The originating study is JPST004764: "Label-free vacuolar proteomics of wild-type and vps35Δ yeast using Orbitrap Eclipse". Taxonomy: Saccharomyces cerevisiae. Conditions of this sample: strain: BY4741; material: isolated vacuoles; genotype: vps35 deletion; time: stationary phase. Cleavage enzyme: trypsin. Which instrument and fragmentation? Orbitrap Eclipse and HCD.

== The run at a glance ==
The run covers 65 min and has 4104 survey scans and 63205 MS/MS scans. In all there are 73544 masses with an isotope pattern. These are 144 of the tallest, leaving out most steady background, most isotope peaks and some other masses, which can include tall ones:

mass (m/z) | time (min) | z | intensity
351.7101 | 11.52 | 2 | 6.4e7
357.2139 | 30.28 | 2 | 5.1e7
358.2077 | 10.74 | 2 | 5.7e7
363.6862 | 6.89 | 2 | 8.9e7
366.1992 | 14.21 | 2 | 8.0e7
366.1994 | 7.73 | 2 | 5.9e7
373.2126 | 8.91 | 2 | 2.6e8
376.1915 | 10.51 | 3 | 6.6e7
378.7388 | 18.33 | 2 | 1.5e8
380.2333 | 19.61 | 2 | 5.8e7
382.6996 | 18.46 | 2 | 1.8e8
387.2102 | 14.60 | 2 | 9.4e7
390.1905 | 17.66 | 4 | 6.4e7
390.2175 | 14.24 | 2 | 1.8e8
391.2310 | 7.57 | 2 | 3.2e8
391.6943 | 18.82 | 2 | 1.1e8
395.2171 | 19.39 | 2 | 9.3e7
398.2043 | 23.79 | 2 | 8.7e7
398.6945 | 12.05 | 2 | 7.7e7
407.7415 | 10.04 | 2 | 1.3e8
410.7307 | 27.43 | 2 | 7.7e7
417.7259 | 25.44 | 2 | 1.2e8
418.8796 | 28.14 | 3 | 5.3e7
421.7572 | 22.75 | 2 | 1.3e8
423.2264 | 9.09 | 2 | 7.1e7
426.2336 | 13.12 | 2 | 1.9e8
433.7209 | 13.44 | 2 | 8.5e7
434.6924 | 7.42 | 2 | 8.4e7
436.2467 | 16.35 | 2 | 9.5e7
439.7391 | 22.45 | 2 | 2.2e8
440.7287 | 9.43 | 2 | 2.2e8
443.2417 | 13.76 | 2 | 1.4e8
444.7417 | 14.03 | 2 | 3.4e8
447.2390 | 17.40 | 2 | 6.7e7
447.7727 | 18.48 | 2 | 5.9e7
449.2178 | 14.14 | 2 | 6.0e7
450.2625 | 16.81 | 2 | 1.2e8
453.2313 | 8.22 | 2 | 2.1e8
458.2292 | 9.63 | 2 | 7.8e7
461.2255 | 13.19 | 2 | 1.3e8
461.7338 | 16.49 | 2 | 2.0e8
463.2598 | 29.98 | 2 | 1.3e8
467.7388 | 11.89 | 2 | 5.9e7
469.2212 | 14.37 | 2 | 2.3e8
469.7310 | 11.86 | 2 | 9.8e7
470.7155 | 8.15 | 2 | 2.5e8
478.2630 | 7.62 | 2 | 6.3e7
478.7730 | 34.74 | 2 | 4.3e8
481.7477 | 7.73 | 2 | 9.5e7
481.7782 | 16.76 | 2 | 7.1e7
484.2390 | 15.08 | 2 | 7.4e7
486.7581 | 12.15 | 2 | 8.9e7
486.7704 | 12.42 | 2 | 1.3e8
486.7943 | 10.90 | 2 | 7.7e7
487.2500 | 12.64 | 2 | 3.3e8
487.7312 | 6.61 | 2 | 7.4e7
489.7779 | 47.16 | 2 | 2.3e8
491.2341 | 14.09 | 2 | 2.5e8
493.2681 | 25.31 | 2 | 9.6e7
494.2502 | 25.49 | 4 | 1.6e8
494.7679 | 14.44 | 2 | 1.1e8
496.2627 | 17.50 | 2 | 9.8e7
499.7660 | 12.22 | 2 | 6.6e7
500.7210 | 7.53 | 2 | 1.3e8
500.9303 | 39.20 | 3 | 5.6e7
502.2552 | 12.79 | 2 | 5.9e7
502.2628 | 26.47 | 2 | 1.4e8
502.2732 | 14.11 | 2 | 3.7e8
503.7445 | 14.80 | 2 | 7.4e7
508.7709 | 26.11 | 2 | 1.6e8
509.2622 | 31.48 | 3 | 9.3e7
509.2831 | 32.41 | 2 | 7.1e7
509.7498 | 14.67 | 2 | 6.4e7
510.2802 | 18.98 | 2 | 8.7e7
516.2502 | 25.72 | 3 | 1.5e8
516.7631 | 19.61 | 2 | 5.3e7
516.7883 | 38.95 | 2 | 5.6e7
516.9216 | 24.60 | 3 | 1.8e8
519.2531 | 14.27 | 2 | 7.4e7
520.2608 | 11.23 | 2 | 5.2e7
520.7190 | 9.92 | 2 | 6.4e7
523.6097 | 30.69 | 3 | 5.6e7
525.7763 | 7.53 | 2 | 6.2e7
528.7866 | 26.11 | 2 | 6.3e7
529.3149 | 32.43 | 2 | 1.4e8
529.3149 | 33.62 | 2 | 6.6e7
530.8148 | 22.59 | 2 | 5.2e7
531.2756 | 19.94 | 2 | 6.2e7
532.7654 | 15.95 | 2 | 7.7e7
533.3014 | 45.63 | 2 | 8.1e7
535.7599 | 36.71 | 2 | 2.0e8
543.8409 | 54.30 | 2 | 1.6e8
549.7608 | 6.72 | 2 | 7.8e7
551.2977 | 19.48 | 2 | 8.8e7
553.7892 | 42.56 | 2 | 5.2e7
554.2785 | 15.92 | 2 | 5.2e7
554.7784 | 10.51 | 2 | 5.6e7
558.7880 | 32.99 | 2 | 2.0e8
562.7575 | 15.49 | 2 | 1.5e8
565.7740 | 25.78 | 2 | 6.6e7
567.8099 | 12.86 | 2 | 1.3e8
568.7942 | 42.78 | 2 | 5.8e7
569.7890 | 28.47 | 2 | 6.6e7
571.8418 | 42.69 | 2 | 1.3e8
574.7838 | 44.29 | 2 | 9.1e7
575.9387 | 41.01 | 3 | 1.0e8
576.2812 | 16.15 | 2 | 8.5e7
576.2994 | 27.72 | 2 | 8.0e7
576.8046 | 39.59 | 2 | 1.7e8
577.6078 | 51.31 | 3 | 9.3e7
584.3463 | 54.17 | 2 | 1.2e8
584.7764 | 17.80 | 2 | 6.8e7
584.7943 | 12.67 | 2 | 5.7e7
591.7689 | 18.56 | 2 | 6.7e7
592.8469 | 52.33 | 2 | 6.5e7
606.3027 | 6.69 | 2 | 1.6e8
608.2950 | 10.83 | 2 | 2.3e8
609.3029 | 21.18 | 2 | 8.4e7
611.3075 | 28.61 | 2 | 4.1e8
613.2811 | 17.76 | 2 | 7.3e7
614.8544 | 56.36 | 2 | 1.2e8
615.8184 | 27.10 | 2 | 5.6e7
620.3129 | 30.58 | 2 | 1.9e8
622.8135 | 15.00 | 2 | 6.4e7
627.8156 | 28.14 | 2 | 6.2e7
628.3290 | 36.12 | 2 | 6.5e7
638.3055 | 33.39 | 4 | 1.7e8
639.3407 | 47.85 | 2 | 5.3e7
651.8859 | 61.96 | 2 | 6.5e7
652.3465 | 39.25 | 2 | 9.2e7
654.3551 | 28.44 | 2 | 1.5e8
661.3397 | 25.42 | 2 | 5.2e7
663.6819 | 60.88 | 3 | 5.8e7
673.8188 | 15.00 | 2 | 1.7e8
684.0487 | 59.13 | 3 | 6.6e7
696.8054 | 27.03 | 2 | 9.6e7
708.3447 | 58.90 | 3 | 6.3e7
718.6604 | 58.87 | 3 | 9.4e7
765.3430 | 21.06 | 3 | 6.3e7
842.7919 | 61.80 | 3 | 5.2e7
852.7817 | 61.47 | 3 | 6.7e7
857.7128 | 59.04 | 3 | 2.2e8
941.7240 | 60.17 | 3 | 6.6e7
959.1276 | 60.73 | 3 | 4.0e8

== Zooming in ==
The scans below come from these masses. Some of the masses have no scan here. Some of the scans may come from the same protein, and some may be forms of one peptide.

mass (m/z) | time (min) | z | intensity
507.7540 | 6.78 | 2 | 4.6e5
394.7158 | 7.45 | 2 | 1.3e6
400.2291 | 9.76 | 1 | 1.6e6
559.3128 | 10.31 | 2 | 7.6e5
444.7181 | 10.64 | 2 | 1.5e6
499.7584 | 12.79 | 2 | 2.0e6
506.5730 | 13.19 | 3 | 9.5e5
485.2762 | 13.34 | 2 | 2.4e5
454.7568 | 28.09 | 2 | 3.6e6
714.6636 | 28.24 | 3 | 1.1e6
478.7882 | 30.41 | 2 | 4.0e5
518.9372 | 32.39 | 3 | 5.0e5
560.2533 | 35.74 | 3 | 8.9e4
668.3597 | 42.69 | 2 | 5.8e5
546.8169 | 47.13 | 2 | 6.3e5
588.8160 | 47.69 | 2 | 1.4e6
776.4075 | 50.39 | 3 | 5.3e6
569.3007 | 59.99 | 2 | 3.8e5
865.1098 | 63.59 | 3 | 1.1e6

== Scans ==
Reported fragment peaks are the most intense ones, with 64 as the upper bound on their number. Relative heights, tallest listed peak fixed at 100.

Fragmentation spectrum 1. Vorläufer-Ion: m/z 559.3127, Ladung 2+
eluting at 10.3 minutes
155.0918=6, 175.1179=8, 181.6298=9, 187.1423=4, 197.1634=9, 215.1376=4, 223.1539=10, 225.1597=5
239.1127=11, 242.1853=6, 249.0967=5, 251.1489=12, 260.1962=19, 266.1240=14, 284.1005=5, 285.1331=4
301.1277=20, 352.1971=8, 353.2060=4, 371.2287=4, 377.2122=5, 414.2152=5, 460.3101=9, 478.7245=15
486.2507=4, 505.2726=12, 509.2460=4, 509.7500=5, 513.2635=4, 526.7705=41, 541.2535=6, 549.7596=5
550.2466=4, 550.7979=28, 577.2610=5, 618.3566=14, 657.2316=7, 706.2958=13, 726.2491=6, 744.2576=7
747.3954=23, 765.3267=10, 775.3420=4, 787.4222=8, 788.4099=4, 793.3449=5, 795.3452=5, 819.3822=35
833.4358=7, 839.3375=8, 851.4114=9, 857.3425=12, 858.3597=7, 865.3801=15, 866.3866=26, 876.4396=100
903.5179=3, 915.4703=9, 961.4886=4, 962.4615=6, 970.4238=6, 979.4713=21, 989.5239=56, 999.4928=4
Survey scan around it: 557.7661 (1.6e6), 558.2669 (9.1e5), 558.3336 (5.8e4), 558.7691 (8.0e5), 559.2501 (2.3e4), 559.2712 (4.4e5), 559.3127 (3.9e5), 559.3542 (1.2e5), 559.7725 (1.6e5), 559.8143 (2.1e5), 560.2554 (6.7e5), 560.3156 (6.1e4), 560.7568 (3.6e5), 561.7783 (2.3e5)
Fragment matches:
175.1179 y1
377.2122 y3
505.2726 y4
618.3566 y5
747.3954 y6
876.4396 y7
989.5239 y8
242.1853 b2
371.2287 b3
225.1597 b2-NH3
550.7979 parent-NH3^2
Suggested sequence: KIEEIQTTR (0.99)

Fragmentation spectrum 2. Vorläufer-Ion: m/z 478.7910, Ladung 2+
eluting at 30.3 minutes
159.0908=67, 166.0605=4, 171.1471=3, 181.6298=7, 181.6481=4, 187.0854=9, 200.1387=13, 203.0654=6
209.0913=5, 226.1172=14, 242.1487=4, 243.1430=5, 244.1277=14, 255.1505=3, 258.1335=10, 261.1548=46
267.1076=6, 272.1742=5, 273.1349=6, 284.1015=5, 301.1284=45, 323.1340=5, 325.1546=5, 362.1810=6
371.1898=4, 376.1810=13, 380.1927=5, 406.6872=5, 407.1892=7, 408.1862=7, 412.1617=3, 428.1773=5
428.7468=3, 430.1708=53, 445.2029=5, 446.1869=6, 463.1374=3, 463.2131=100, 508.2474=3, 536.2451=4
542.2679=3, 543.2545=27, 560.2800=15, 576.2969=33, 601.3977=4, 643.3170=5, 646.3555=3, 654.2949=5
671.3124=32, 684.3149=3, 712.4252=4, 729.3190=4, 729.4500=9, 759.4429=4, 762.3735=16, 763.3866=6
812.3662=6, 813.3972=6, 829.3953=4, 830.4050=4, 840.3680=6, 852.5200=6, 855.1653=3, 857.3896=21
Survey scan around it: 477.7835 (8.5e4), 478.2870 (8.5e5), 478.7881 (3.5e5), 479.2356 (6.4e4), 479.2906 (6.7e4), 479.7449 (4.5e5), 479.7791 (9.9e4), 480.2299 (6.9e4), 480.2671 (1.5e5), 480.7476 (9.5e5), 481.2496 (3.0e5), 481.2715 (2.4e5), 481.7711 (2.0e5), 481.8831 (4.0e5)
Fragment matches:
601.3977 y5
729.4500 y6
712.4252 y6-NH3
200.1387 a2
Suggested sequence: NLQEIIVK (0.35)
Probably mixed in: YHELQWISDNK, 3+, precursor 478.23. Ions: y2 261.1548, b2 301.1284, y3 376.1810, b3 430.1708, y4 463.2131, b4 543.2545, y5 576.2969, b5 671.3124, y6 762.3735, b6 857.3896

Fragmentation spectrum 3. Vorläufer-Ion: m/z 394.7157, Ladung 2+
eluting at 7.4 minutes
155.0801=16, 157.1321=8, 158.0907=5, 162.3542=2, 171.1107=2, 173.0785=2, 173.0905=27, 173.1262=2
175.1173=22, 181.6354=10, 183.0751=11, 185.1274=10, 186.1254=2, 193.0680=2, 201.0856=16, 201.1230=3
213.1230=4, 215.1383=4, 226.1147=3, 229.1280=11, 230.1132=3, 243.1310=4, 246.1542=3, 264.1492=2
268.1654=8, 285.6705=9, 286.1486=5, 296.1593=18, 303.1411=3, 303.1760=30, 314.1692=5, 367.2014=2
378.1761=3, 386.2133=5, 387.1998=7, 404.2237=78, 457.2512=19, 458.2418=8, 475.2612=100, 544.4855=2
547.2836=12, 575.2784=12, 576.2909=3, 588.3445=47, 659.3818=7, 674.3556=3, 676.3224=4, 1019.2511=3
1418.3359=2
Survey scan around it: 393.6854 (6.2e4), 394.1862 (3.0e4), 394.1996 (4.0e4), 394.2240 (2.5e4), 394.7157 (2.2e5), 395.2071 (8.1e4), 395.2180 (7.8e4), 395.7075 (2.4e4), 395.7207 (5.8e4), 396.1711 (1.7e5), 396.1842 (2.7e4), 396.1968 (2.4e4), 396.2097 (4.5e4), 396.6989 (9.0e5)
Fragment matches:
175.1173 y1
246.1542 y2
303.1760 y3
404.2237 y4
475.2612 y5
588.3445 y6
659.3818 y7
201.0856 b2
314.1692 b3
158.0907 y1-NH3
229.1280 y2-NH3
286.1486 y3-NH3
386.2133 y4-H2O
387.1998 y4-NH3
457.2512 y5-H2O
285.6705 y6-H2O^2
183.0751 b2-H2O
296.1593 b3-H2O
367.2014 b4-H2O
173.0905 a2
157.1321 internal-AL-CO
185.1274 internal-AL
230.1132 internal-ATG
Suggested sequence: EALATGAR (0.99)

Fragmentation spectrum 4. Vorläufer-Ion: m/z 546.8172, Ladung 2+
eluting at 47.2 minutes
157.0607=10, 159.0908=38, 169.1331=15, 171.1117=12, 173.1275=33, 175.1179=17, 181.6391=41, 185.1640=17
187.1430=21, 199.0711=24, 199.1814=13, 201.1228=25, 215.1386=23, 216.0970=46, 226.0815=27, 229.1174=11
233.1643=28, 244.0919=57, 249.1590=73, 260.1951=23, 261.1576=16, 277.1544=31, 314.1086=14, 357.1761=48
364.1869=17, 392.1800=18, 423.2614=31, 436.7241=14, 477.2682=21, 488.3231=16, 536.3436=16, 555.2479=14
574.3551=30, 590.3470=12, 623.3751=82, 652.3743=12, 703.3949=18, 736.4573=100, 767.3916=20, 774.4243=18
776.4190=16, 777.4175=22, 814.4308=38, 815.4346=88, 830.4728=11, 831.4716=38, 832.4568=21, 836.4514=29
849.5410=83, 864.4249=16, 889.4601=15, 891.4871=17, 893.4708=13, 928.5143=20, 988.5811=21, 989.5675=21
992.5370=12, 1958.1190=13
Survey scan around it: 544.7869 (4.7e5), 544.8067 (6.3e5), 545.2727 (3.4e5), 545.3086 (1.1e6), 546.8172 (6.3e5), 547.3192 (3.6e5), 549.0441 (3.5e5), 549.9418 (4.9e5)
Fragment matches:
260.1951 y2
423.2614 y3
536.3436 y4
623.3751 y5
736.4573 y6
849.5410 y7
244.0919 b2
357.1761 b3
226.0815 b2-H2O
815.4346 b7-H2O
928.5143 b8-H2O
216.0970 a2
364.1869 internal-SLY
477.2682 internal-ISLY
Suggested sequence: NELISLYIK (0.99)

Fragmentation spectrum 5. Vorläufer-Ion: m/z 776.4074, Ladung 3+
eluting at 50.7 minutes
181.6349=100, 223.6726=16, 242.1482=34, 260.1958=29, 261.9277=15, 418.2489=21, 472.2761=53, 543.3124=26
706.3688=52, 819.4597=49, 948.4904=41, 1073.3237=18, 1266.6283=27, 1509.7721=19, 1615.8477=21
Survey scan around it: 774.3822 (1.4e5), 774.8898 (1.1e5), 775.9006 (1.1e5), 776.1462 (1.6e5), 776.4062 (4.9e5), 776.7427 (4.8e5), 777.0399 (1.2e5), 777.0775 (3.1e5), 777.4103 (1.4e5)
Fragment matches:
260.1958 y2
472.2761 y4
543.3124 y5
706.3688 y6
819.4597 y7
948.4904 y8
242.1482 b2
1266.6283 b11
Suggested sequence: IQDNLKPVDENLEIYAPDLK (0.90)

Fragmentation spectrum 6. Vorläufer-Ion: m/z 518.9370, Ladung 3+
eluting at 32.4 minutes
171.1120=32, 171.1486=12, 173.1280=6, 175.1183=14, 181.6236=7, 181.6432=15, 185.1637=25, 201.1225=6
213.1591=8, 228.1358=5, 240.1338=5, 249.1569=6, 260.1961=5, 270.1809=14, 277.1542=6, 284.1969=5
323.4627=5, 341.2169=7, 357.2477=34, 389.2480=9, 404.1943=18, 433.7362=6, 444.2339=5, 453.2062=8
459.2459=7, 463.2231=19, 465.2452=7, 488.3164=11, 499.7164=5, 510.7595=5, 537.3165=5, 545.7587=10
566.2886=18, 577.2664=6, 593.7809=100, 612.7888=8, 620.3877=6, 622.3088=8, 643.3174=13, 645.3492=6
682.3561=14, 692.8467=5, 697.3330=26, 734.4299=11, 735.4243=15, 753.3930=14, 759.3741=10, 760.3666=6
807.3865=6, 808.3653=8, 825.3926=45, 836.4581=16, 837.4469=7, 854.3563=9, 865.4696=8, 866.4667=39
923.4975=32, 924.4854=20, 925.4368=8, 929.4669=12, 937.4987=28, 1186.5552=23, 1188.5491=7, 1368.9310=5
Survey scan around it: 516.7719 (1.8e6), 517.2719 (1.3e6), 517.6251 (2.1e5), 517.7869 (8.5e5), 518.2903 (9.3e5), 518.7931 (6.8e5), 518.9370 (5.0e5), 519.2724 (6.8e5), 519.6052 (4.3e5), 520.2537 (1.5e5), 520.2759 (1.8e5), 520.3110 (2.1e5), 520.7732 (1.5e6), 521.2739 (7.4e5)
Fragment matches:
175.1183 y1
459.2459 y3
622.3088 y4
759.3741 y5
929.4669 y7
465.2452 y7^2
1186.5552 y9
593.7809 y9^2
643.3174 y10^2
692.8467 y11^2
171.1120 b2
270.1809 b3
Suggested sequence: VAVVPC(cam)GLHYFHR (0.99)
Probably mixed in: LVQMLYDR, 2+, precursor 519.28. Ions: b2 213.1591, b3 341.2169, y3 453.2062, y4 566.2886, y5 697.3330, y6 825.3926

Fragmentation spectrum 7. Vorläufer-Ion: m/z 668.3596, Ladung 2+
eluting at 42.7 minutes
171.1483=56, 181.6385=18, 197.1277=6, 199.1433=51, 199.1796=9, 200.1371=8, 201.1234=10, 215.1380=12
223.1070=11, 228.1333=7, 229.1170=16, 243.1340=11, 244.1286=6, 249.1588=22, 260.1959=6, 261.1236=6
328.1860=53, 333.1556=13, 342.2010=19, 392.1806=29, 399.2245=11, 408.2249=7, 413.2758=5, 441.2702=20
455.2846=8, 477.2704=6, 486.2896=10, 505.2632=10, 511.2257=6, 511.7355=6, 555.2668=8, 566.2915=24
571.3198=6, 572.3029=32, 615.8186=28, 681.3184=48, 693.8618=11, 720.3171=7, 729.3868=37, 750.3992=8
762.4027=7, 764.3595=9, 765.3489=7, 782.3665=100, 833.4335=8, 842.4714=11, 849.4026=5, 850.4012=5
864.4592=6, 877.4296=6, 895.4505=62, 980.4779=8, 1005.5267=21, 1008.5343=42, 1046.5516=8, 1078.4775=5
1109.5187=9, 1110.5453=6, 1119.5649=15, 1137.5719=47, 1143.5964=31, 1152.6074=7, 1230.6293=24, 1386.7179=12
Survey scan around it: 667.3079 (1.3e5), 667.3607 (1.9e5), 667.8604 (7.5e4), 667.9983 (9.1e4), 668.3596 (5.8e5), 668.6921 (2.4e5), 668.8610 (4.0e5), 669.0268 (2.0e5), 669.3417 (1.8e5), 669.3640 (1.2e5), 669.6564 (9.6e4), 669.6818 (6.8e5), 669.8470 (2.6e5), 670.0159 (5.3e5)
Fragment matches:
408.2249 y3
566.2915 y5
681.3184 y6
782.3665 y7
895.4505 y8
1008.5343 y9
1137.5719 y10
199.1433 b2
328.1860 b3
441.2702 b4
764.3595 y7-H2O
1119.5649 y10-H2O
171.1483 a2
413.2758 a4
197.1277 internal-LT-H2O
201.1234 internal-VE-CO
215.1380 internal-LT
229.1170 internal-VE
243.1340 internal-EL
342.2010 internal-VEL
455.2846 internal-VELL
Suggested sequence: VVELLTN(deam)GTNFK (0.99)

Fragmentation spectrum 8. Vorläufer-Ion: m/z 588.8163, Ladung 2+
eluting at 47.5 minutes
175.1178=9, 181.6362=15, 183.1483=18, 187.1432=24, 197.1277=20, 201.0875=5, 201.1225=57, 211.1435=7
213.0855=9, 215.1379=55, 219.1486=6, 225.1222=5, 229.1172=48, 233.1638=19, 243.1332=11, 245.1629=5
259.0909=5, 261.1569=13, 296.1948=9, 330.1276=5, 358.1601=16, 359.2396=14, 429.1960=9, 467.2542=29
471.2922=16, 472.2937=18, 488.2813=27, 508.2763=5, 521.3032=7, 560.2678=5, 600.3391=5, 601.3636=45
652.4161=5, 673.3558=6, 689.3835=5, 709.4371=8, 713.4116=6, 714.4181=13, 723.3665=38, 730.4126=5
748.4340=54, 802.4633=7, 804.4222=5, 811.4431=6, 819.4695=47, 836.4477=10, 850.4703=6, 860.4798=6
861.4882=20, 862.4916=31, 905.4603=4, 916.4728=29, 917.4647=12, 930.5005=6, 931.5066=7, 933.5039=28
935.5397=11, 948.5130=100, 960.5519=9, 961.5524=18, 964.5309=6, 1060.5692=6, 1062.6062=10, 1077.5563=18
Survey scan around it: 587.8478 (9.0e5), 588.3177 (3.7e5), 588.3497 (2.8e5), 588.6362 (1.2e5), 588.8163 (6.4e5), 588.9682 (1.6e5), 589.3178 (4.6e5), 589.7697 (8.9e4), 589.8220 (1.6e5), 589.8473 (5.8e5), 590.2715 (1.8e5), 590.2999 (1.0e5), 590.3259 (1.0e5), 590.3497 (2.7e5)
Fragment matches:
175.1178 y1
359.2396 y3
488.2813 y4
601.3636 y5
748.4340 y6
819.4695 y7
948.5130 y8
1077.5563 y9
229.1172 b2
358.1601 b3
429.1960 b4
930.5005 y8-H2O
201.1225 a2
201.0875 internal-EA
259.0909 internal-EE
330.1276 internal-EEA
Suggested sequence: VEEAFLEALR (0.99)
Probably mixed in: EIPISDFINK, 2+, precursor 588.32. Ions: b2 243.1332, y2 261.1569, y4 521.3032, y6 723.3665, y7 836.4477, y8 933.5039

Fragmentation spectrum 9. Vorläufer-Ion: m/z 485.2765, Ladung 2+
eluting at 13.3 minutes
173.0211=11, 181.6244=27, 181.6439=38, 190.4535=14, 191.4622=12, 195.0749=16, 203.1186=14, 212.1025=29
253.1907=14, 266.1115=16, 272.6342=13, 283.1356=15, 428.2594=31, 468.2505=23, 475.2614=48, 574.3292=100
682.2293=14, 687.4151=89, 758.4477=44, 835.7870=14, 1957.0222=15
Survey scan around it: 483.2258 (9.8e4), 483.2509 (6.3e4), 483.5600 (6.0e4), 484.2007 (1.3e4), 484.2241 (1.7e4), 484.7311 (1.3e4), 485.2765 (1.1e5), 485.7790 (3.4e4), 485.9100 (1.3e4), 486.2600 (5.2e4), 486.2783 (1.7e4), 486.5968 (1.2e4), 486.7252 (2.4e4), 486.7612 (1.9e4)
Fragment matches:
475.2614 y4
574.3292 y5
687.4151 y6
758.4477 y7
428.2594 y8^2
212.1025 b2
283.1356 b3
195.0749 b2-NH3
266.1115 b3-NH3
Suggested sequence: NPAIVQTAR (0.99)

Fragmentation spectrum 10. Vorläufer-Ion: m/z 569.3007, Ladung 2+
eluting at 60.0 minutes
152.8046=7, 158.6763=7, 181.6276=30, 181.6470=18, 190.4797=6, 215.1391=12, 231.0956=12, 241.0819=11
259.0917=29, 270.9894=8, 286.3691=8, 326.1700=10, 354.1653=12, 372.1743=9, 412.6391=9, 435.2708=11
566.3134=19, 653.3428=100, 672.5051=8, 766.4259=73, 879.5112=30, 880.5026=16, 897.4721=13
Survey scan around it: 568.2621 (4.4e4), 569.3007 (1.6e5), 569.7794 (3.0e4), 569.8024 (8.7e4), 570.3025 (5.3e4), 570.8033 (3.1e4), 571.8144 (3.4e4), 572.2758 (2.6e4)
Fragment matches:
435.2708 y3
566.3134 y4
653.3428 y5
766.4259 y6
879.5112 y7
259.0917 b2
372.1743 b3
241.0819 b2-H2O
354.1653 b3-H2O
231.0956 a2
Suggested sequence: EEILSMIFR (0.99)

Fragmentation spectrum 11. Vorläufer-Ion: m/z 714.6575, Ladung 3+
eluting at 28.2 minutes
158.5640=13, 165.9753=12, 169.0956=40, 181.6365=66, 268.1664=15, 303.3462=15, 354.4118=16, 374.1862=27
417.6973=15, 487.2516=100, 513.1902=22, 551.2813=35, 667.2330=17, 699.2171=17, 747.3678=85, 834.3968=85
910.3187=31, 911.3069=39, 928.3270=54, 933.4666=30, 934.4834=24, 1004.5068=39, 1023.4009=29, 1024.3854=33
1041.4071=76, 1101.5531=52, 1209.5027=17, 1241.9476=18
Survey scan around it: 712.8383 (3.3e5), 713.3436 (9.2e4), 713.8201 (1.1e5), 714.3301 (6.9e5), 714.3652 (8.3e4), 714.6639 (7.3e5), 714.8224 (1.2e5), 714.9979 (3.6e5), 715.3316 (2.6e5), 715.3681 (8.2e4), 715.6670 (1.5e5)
Fragment matches:
487.2516 y4
747.3678 y6
374.1862 y6^2
834.3968 y7
417.6973 y7^2
933.4666 y8
1004.5068 y9
1101.5531 y10
551.2813 y10^2
928.3270 b8
1041.4071 b9
1209.5027 b11
667.2330 b6-NH3
910.3187 b8-H2O
911.3069 b8-NH3
1023.4009 b9-H2O
1024.3854 b9-NH3
169.0956 internal-PA
268.1664 internal-PAV
Suggested sequence: QTHSDDEDLPAVSPYPNEK (0.90)

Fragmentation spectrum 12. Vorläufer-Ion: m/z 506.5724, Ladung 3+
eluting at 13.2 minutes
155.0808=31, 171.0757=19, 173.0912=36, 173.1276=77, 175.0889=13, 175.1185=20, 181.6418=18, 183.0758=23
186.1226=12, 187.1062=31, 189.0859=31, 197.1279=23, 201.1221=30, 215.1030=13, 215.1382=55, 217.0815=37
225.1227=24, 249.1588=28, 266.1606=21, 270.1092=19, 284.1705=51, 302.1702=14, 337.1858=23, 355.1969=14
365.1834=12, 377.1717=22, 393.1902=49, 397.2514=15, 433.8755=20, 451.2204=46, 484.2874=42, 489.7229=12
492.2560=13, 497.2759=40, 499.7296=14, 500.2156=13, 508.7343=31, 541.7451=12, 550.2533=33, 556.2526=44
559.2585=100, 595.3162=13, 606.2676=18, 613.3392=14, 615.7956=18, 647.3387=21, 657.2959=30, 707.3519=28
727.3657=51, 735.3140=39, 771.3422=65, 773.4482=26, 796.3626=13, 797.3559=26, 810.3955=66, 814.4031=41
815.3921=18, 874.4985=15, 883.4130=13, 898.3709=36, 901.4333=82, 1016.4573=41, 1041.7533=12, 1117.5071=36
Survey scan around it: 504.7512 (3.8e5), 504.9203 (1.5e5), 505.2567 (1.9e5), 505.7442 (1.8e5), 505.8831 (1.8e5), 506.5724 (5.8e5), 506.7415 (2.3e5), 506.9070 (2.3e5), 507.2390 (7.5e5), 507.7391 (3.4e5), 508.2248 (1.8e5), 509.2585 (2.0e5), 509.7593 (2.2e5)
Fragment matches:
284.1705 y2
397.2514 y3
484.2874 y4
727.3657 y6
814.4031 y7
901.4333 y8
451.2204 y8^2
1016.4573 y9
508.7343 y9^2
1117.5071 y10
559.2585 y10^2
615.7956 y11^2
266.1606 y2-H2O
595.3162 y5-H2O
883.4130 y8-H2O
499.7296 y9-H2O^2
500.2156 y9-NH3^2
550.2533 y10-H2O^2
183.0758 b2-H2O
270.1092 b3-H2O
173.0912 a2
302.1702 internal-SLT
Suggested sequence: EASLTDSSNESLHK (0.99)
Probably mixed in: ELNTYAM(ox)R, 2+, precursor 507.24. Ions: y1 175.1185, y3 393.1902, y4 556.2526, y5 657.2959, y6 771.3422

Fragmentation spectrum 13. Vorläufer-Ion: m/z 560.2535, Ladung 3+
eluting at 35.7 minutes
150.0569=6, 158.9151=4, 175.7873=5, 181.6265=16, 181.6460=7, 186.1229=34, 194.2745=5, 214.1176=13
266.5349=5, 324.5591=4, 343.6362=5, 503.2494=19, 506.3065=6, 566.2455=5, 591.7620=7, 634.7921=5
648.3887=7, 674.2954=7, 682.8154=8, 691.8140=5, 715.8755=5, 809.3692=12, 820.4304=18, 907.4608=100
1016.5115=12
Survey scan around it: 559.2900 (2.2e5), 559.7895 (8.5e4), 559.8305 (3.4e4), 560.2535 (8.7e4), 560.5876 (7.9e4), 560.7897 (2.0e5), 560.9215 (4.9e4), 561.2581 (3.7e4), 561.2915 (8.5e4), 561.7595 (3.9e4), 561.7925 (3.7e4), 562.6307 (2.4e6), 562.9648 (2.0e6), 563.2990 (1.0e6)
Fragment matches: no assignments
Suggested sequence: unknown

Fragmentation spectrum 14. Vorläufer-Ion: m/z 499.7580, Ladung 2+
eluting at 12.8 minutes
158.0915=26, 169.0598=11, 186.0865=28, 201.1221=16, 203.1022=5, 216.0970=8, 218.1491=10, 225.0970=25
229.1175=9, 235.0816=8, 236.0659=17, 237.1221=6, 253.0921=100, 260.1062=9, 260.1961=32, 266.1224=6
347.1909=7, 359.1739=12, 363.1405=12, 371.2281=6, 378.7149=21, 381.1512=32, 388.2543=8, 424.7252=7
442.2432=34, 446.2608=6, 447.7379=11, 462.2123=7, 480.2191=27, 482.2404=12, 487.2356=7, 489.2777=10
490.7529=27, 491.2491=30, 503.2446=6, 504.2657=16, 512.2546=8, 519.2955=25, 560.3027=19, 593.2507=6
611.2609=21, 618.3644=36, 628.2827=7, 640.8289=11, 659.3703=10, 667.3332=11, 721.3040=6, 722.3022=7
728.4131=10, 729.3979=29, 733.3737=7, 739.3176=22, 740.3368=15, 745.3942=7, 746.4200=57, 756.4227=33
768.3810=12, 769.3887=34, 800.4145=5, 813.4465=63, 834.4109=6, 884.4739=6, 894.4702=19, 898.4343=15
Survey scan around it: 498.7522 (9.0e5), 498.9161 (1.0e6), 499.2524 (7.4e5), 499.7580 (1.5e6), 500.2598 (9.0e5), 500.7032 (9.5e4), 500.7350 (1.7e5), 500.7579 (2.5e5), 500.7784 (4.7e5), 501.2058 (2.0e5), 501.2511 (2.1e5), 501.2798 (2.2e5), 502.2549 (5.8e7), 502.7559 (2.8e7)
Fragment matches:
260.1961 y2
388.2543 y3
519.2955 y4
618.3644 y5
746.4200 y6
442.2432 y7^2
253.0921 b2
381.1512 b3
480.2191 b4
611.2609 b5
739.3176 b6
371.2281 y3-NH3
729.3979 y6-NH3
235.0816 b2-H2O
363.1405 b3-H2O
462.2123 b4-H2O
593.2507 b5-H2O
721.3040 b6-H2O
225.0970 a2
490.7529 parent-H2O^2
260.1062 internal-MQ
266.1224 internal-HQ
359.1739 internal-QVM
487.2356 internal-QVMQ
Suggested sequence: DHQVMQLK (0.99)
Probably mixed in: NAGPVNVEAK, 2+, precursor 499.77. Ions: b2 186.0865, y2 218.1491, y3 347.1909, y4 446.2608, y5 560.3027, y6 659.3703, y7 756.4227, y8 813.4465

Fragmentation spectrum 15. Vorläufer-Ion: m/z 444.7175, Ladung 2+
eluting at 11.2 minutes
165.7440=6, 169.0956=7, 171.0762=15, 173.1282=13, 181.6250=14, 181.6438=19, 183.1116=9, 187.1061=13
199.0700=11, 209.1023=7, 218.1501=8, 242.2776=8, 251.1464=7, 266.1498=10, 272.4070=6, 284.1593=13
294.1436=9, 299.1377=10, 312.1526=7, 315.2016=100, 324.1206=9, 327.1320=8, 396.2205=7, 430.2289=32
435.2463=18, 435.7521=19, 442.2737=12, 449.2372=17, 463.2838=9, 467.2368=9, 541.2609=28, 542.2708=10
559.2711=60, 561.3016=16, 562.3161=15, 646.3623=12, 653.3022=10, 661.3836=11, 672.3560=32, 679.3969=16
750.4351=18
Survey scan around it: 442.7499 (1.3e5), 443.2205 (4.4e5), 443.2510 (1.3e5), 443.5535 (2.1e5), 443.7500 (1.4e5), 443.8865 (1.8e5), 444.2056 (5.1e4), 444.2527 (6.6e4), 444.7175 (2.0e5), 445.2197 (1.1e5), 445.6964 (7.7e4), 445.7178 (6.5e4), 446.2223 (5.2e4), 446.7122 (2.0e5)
Fragment matches:
218.1501 y2
315.2016 y3
430.2289 y4
559.2711 y5
672.3560 y6
541.2609 y5-H2O
199.0700 b2-H2O
312.1526 b3-H2O
169.0956 internal-PA
Suggested sequence: ESIEDPAK (0.99)

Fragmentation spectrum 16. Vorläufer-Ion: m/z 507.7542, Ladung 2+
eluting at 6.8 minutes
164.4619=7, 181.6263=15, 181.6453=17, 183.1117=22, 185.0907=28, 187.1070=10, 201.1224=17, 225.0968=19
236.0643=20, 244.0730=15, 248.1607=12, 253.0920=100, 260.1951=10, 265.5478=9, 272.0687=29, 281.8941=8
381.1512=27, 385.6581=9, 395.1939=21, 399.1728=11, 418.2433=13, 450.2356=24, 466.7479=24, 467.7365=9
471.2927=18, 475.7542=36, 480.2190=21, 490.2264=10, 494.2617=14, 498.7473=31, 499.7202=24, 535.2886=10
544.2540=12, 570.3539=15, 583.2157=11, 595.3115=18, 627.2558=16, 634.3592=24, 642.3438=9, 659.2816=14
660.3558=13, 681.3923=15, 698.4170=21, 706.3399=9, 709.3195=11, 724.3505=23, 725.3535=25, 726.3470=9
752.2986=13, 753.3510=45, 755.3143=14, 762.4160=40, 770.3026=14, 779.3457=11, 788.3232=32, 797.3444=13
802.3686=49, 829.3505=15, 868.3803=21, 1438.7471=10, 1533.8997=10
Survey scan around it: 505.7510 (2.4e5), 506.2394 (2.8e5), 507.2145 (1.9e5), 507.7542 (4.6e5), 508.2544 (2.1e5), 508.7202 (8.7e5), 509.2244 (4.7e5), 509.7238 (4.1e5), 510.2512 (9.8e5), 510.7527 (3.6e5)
Compared with scan 14, this peptide measures about 15.99 Da heavier. The peaks in common include scan 14's b2, b3, b4 and y2. Moved by the same mass: that scan's b5 to 627.2558, b6 to 755.3143, y4 to 535.2886, y5 to 634.3592, y6 to 762.4160.
Fragment matches:
260.1951 y2
535.2886 y4
634.3592 y5
762.4160 y6
450.2356 y7^2
253.0920 b2
381.1512 b3
480.2190 b4
627.2558 b5
755.3143 b6
471.2927 y4-CH4SO
698.4170 y6-CH4SO
418.2433 y7-CH4SO^2
225.0968 a2
475.7542 parent-CH4SO^2
498.7473 parent-H2O^2
Suggested sequence: DHQVM(ox)QLK (0.99)

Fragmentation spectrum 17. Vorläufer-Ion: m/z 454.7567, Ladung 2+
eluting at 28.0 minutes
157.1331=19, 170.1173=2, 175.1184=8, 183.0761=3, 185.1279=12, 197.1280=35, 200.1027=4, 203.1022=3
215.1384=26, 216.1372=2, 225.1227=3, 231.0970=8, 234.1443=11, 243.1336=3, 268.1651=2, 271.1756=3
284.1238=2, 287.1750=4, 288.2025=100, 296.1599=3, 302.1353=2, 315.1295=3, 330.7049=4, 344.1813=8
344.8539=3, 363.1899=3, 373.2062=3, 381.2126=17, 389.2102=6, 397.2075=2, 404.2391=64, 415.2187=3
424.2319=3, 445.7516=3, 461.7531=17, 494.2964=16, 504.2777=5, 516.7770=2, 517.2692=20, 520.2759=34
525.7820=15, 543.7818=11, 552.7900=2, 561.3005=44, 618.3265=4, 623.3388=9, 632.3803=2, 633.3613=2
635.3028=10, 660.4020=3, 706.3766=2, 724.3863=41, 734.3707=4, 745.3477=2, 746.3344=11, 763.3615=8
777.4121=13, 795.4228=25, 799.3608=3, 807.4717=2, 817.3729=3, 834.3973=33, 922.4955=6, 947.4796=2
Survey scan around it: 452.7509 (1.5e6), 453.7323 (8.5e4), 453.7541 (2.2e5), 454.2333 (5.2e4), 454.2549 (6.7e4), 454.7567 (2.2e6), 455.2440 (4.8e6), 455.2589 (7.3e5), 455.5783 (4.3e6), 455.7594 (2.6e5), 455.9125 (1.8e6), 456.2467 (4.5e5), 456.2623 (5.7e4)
Fragment matches:
234.1443 y2
381.2126 y3
494.2964 y4
623.3388 y5
724.3863 y6
795.4228 y7
185.1279 b2
415.2187 b4
706.3766 y6-H2O
777.4121 y7-H2O
389.2102 y7-H2O^2
268.1651 b3-H2O
397.2075 b4-H2O
157.1331 a2
445.7516 parent-H2O^2
284.1238 internal-ATE-H2O
302.1353 internal-ATE
344.1813 internal-TEI
Suggested sequence: LATEIFSK (0.95)

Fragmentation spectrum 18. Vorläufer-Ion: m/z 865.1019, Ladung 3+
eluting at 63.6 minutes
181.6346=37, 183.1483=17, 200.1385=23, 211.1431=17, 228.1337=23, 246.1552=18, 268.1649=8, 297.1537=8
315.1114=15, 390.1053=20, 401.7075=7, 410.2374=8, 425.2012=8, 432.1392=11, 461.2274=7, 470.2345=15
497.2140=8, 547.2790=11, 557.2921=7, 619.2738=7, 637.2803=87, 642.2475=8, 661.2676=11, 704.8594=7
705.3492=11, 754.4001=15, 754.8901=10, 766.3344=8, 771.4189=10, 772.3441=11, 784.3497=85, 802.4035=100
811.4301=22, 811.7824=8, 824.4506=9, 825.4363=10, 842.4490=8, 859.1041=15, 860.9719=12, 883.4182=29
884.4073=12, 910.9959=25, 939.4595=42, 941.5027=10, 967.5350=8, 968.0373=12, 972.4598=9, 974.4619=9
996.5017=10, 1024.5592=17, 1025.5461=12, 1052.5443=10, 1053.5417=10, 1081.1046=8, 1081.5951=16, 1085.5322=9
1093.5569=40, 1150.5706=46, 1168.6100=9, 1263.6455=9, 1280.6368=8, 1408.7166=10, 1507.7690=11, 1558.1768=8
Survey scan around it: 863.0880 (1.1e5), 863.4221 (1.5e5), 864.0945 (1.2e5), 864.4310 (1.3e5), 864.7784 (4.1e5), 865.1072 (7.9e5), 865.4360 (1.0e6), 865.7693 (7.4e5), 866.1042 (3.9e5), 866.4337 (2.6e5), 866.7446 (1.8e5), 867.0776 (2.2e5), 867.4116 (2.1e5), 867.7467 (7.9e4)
Fragment matches:
425.2012 y3
637.2803 y5
784.3497 y6
883.4182 y7
996.5017 y8
1093.5569 y9
547.2790 y9^2
1150.5706 y10
1263.6455 y11
228.1337 b2
557.2921 b5
771.4189 b7
842.4490 b8
619.2738 y5-H2O
766.3344 y6-H2O
297.1537 b3-H2O
410.2374 b4-H2O
754.4001 b7-NH3
824.4506 b8-H2O
825.4363 b8-NH3
200.1385 a2
859.1041 parent-H2O^3
183.1483 internal-PL-CO
211.1431 internal-PL
268.1649 internal-LGP
390.1053 internal-C(cam)ND
Suggested sequence: NLSLELTAVC(cam)NDLGPLVFPDYDK (0.99)

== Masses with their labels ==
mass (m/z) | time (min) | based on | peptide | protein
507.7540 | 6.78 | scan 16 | DHQVM(ox)QLK | GPT2
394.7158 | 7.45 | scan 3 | EALATGAR | LYS1
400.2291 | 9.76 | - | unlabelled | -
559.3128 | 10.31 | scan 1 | KIEEIQTTR | GPT2
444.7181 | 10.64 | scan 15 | ESIEDPAK | ACS1
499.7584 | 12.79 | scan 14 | DHQVMQLK | GPT2
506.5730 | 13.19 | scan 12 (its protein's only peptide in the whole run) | EASLTDSSNESLHK | REG1 (rests on one peptide)
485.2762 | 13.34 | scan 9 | NPAIVQTAR | GPT2
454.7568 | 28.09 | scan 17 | LATEIFSK | GPT2 (or a close relative)
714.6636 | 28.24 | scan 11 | QTHSDDEDLPAVSPYPNEK | LYS1
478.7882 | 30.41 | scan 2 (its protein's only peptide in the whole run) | NLQEIIVK (only a guess) | LYS4, if the peptide is right (rests on one peptide)
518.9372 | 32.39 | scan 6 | VAVVPC(cam)GLHYFHR | GPT2
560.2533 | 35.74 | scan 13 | unlabelled | -
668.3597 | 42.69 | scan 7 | VVELLTN(deam)GTNFK | GPT2
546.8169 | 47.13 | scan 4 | NELISLYIK | TEC1
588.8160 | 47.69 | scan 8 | VEEAFLEALR | TEC1
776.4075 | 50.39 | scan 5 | IQDNLKPVDENLEIYAPDLK | GPT2
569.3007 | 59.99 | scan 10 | EEILSMIFR | ENT3
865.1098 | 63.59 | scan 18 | NLSLELTAVC(cam)NDLGPLVFPDYDK | GPT2

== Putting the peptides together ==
- Scans 1, 5, 6, 7, 9, 14, 16, 17 and 18: 8 peptides of Glycerol-3-phosphate O-acyltransferase 2 (GPT2, P36148). These scans cover residues 138-157, 220-231, 292-304, 424-431, 584-592, 594-624 and 703-711 of its 743 residues. 1 of the peptides could also come from a close relative.
- Scans 3 and 11: 2 peptides of Saccharopine dehydrogenase [NAD(+), L-lysine-forming] (LYS1, P38998). These scans cover residues 155-173 and 185-192 of its 373 residues.
- Scans 4 and 8: 2 peptides of Ty transcription activator TEC1 (TEC1, P18412). These scans cover residues 136-145 and 165-173 of its 486 residues.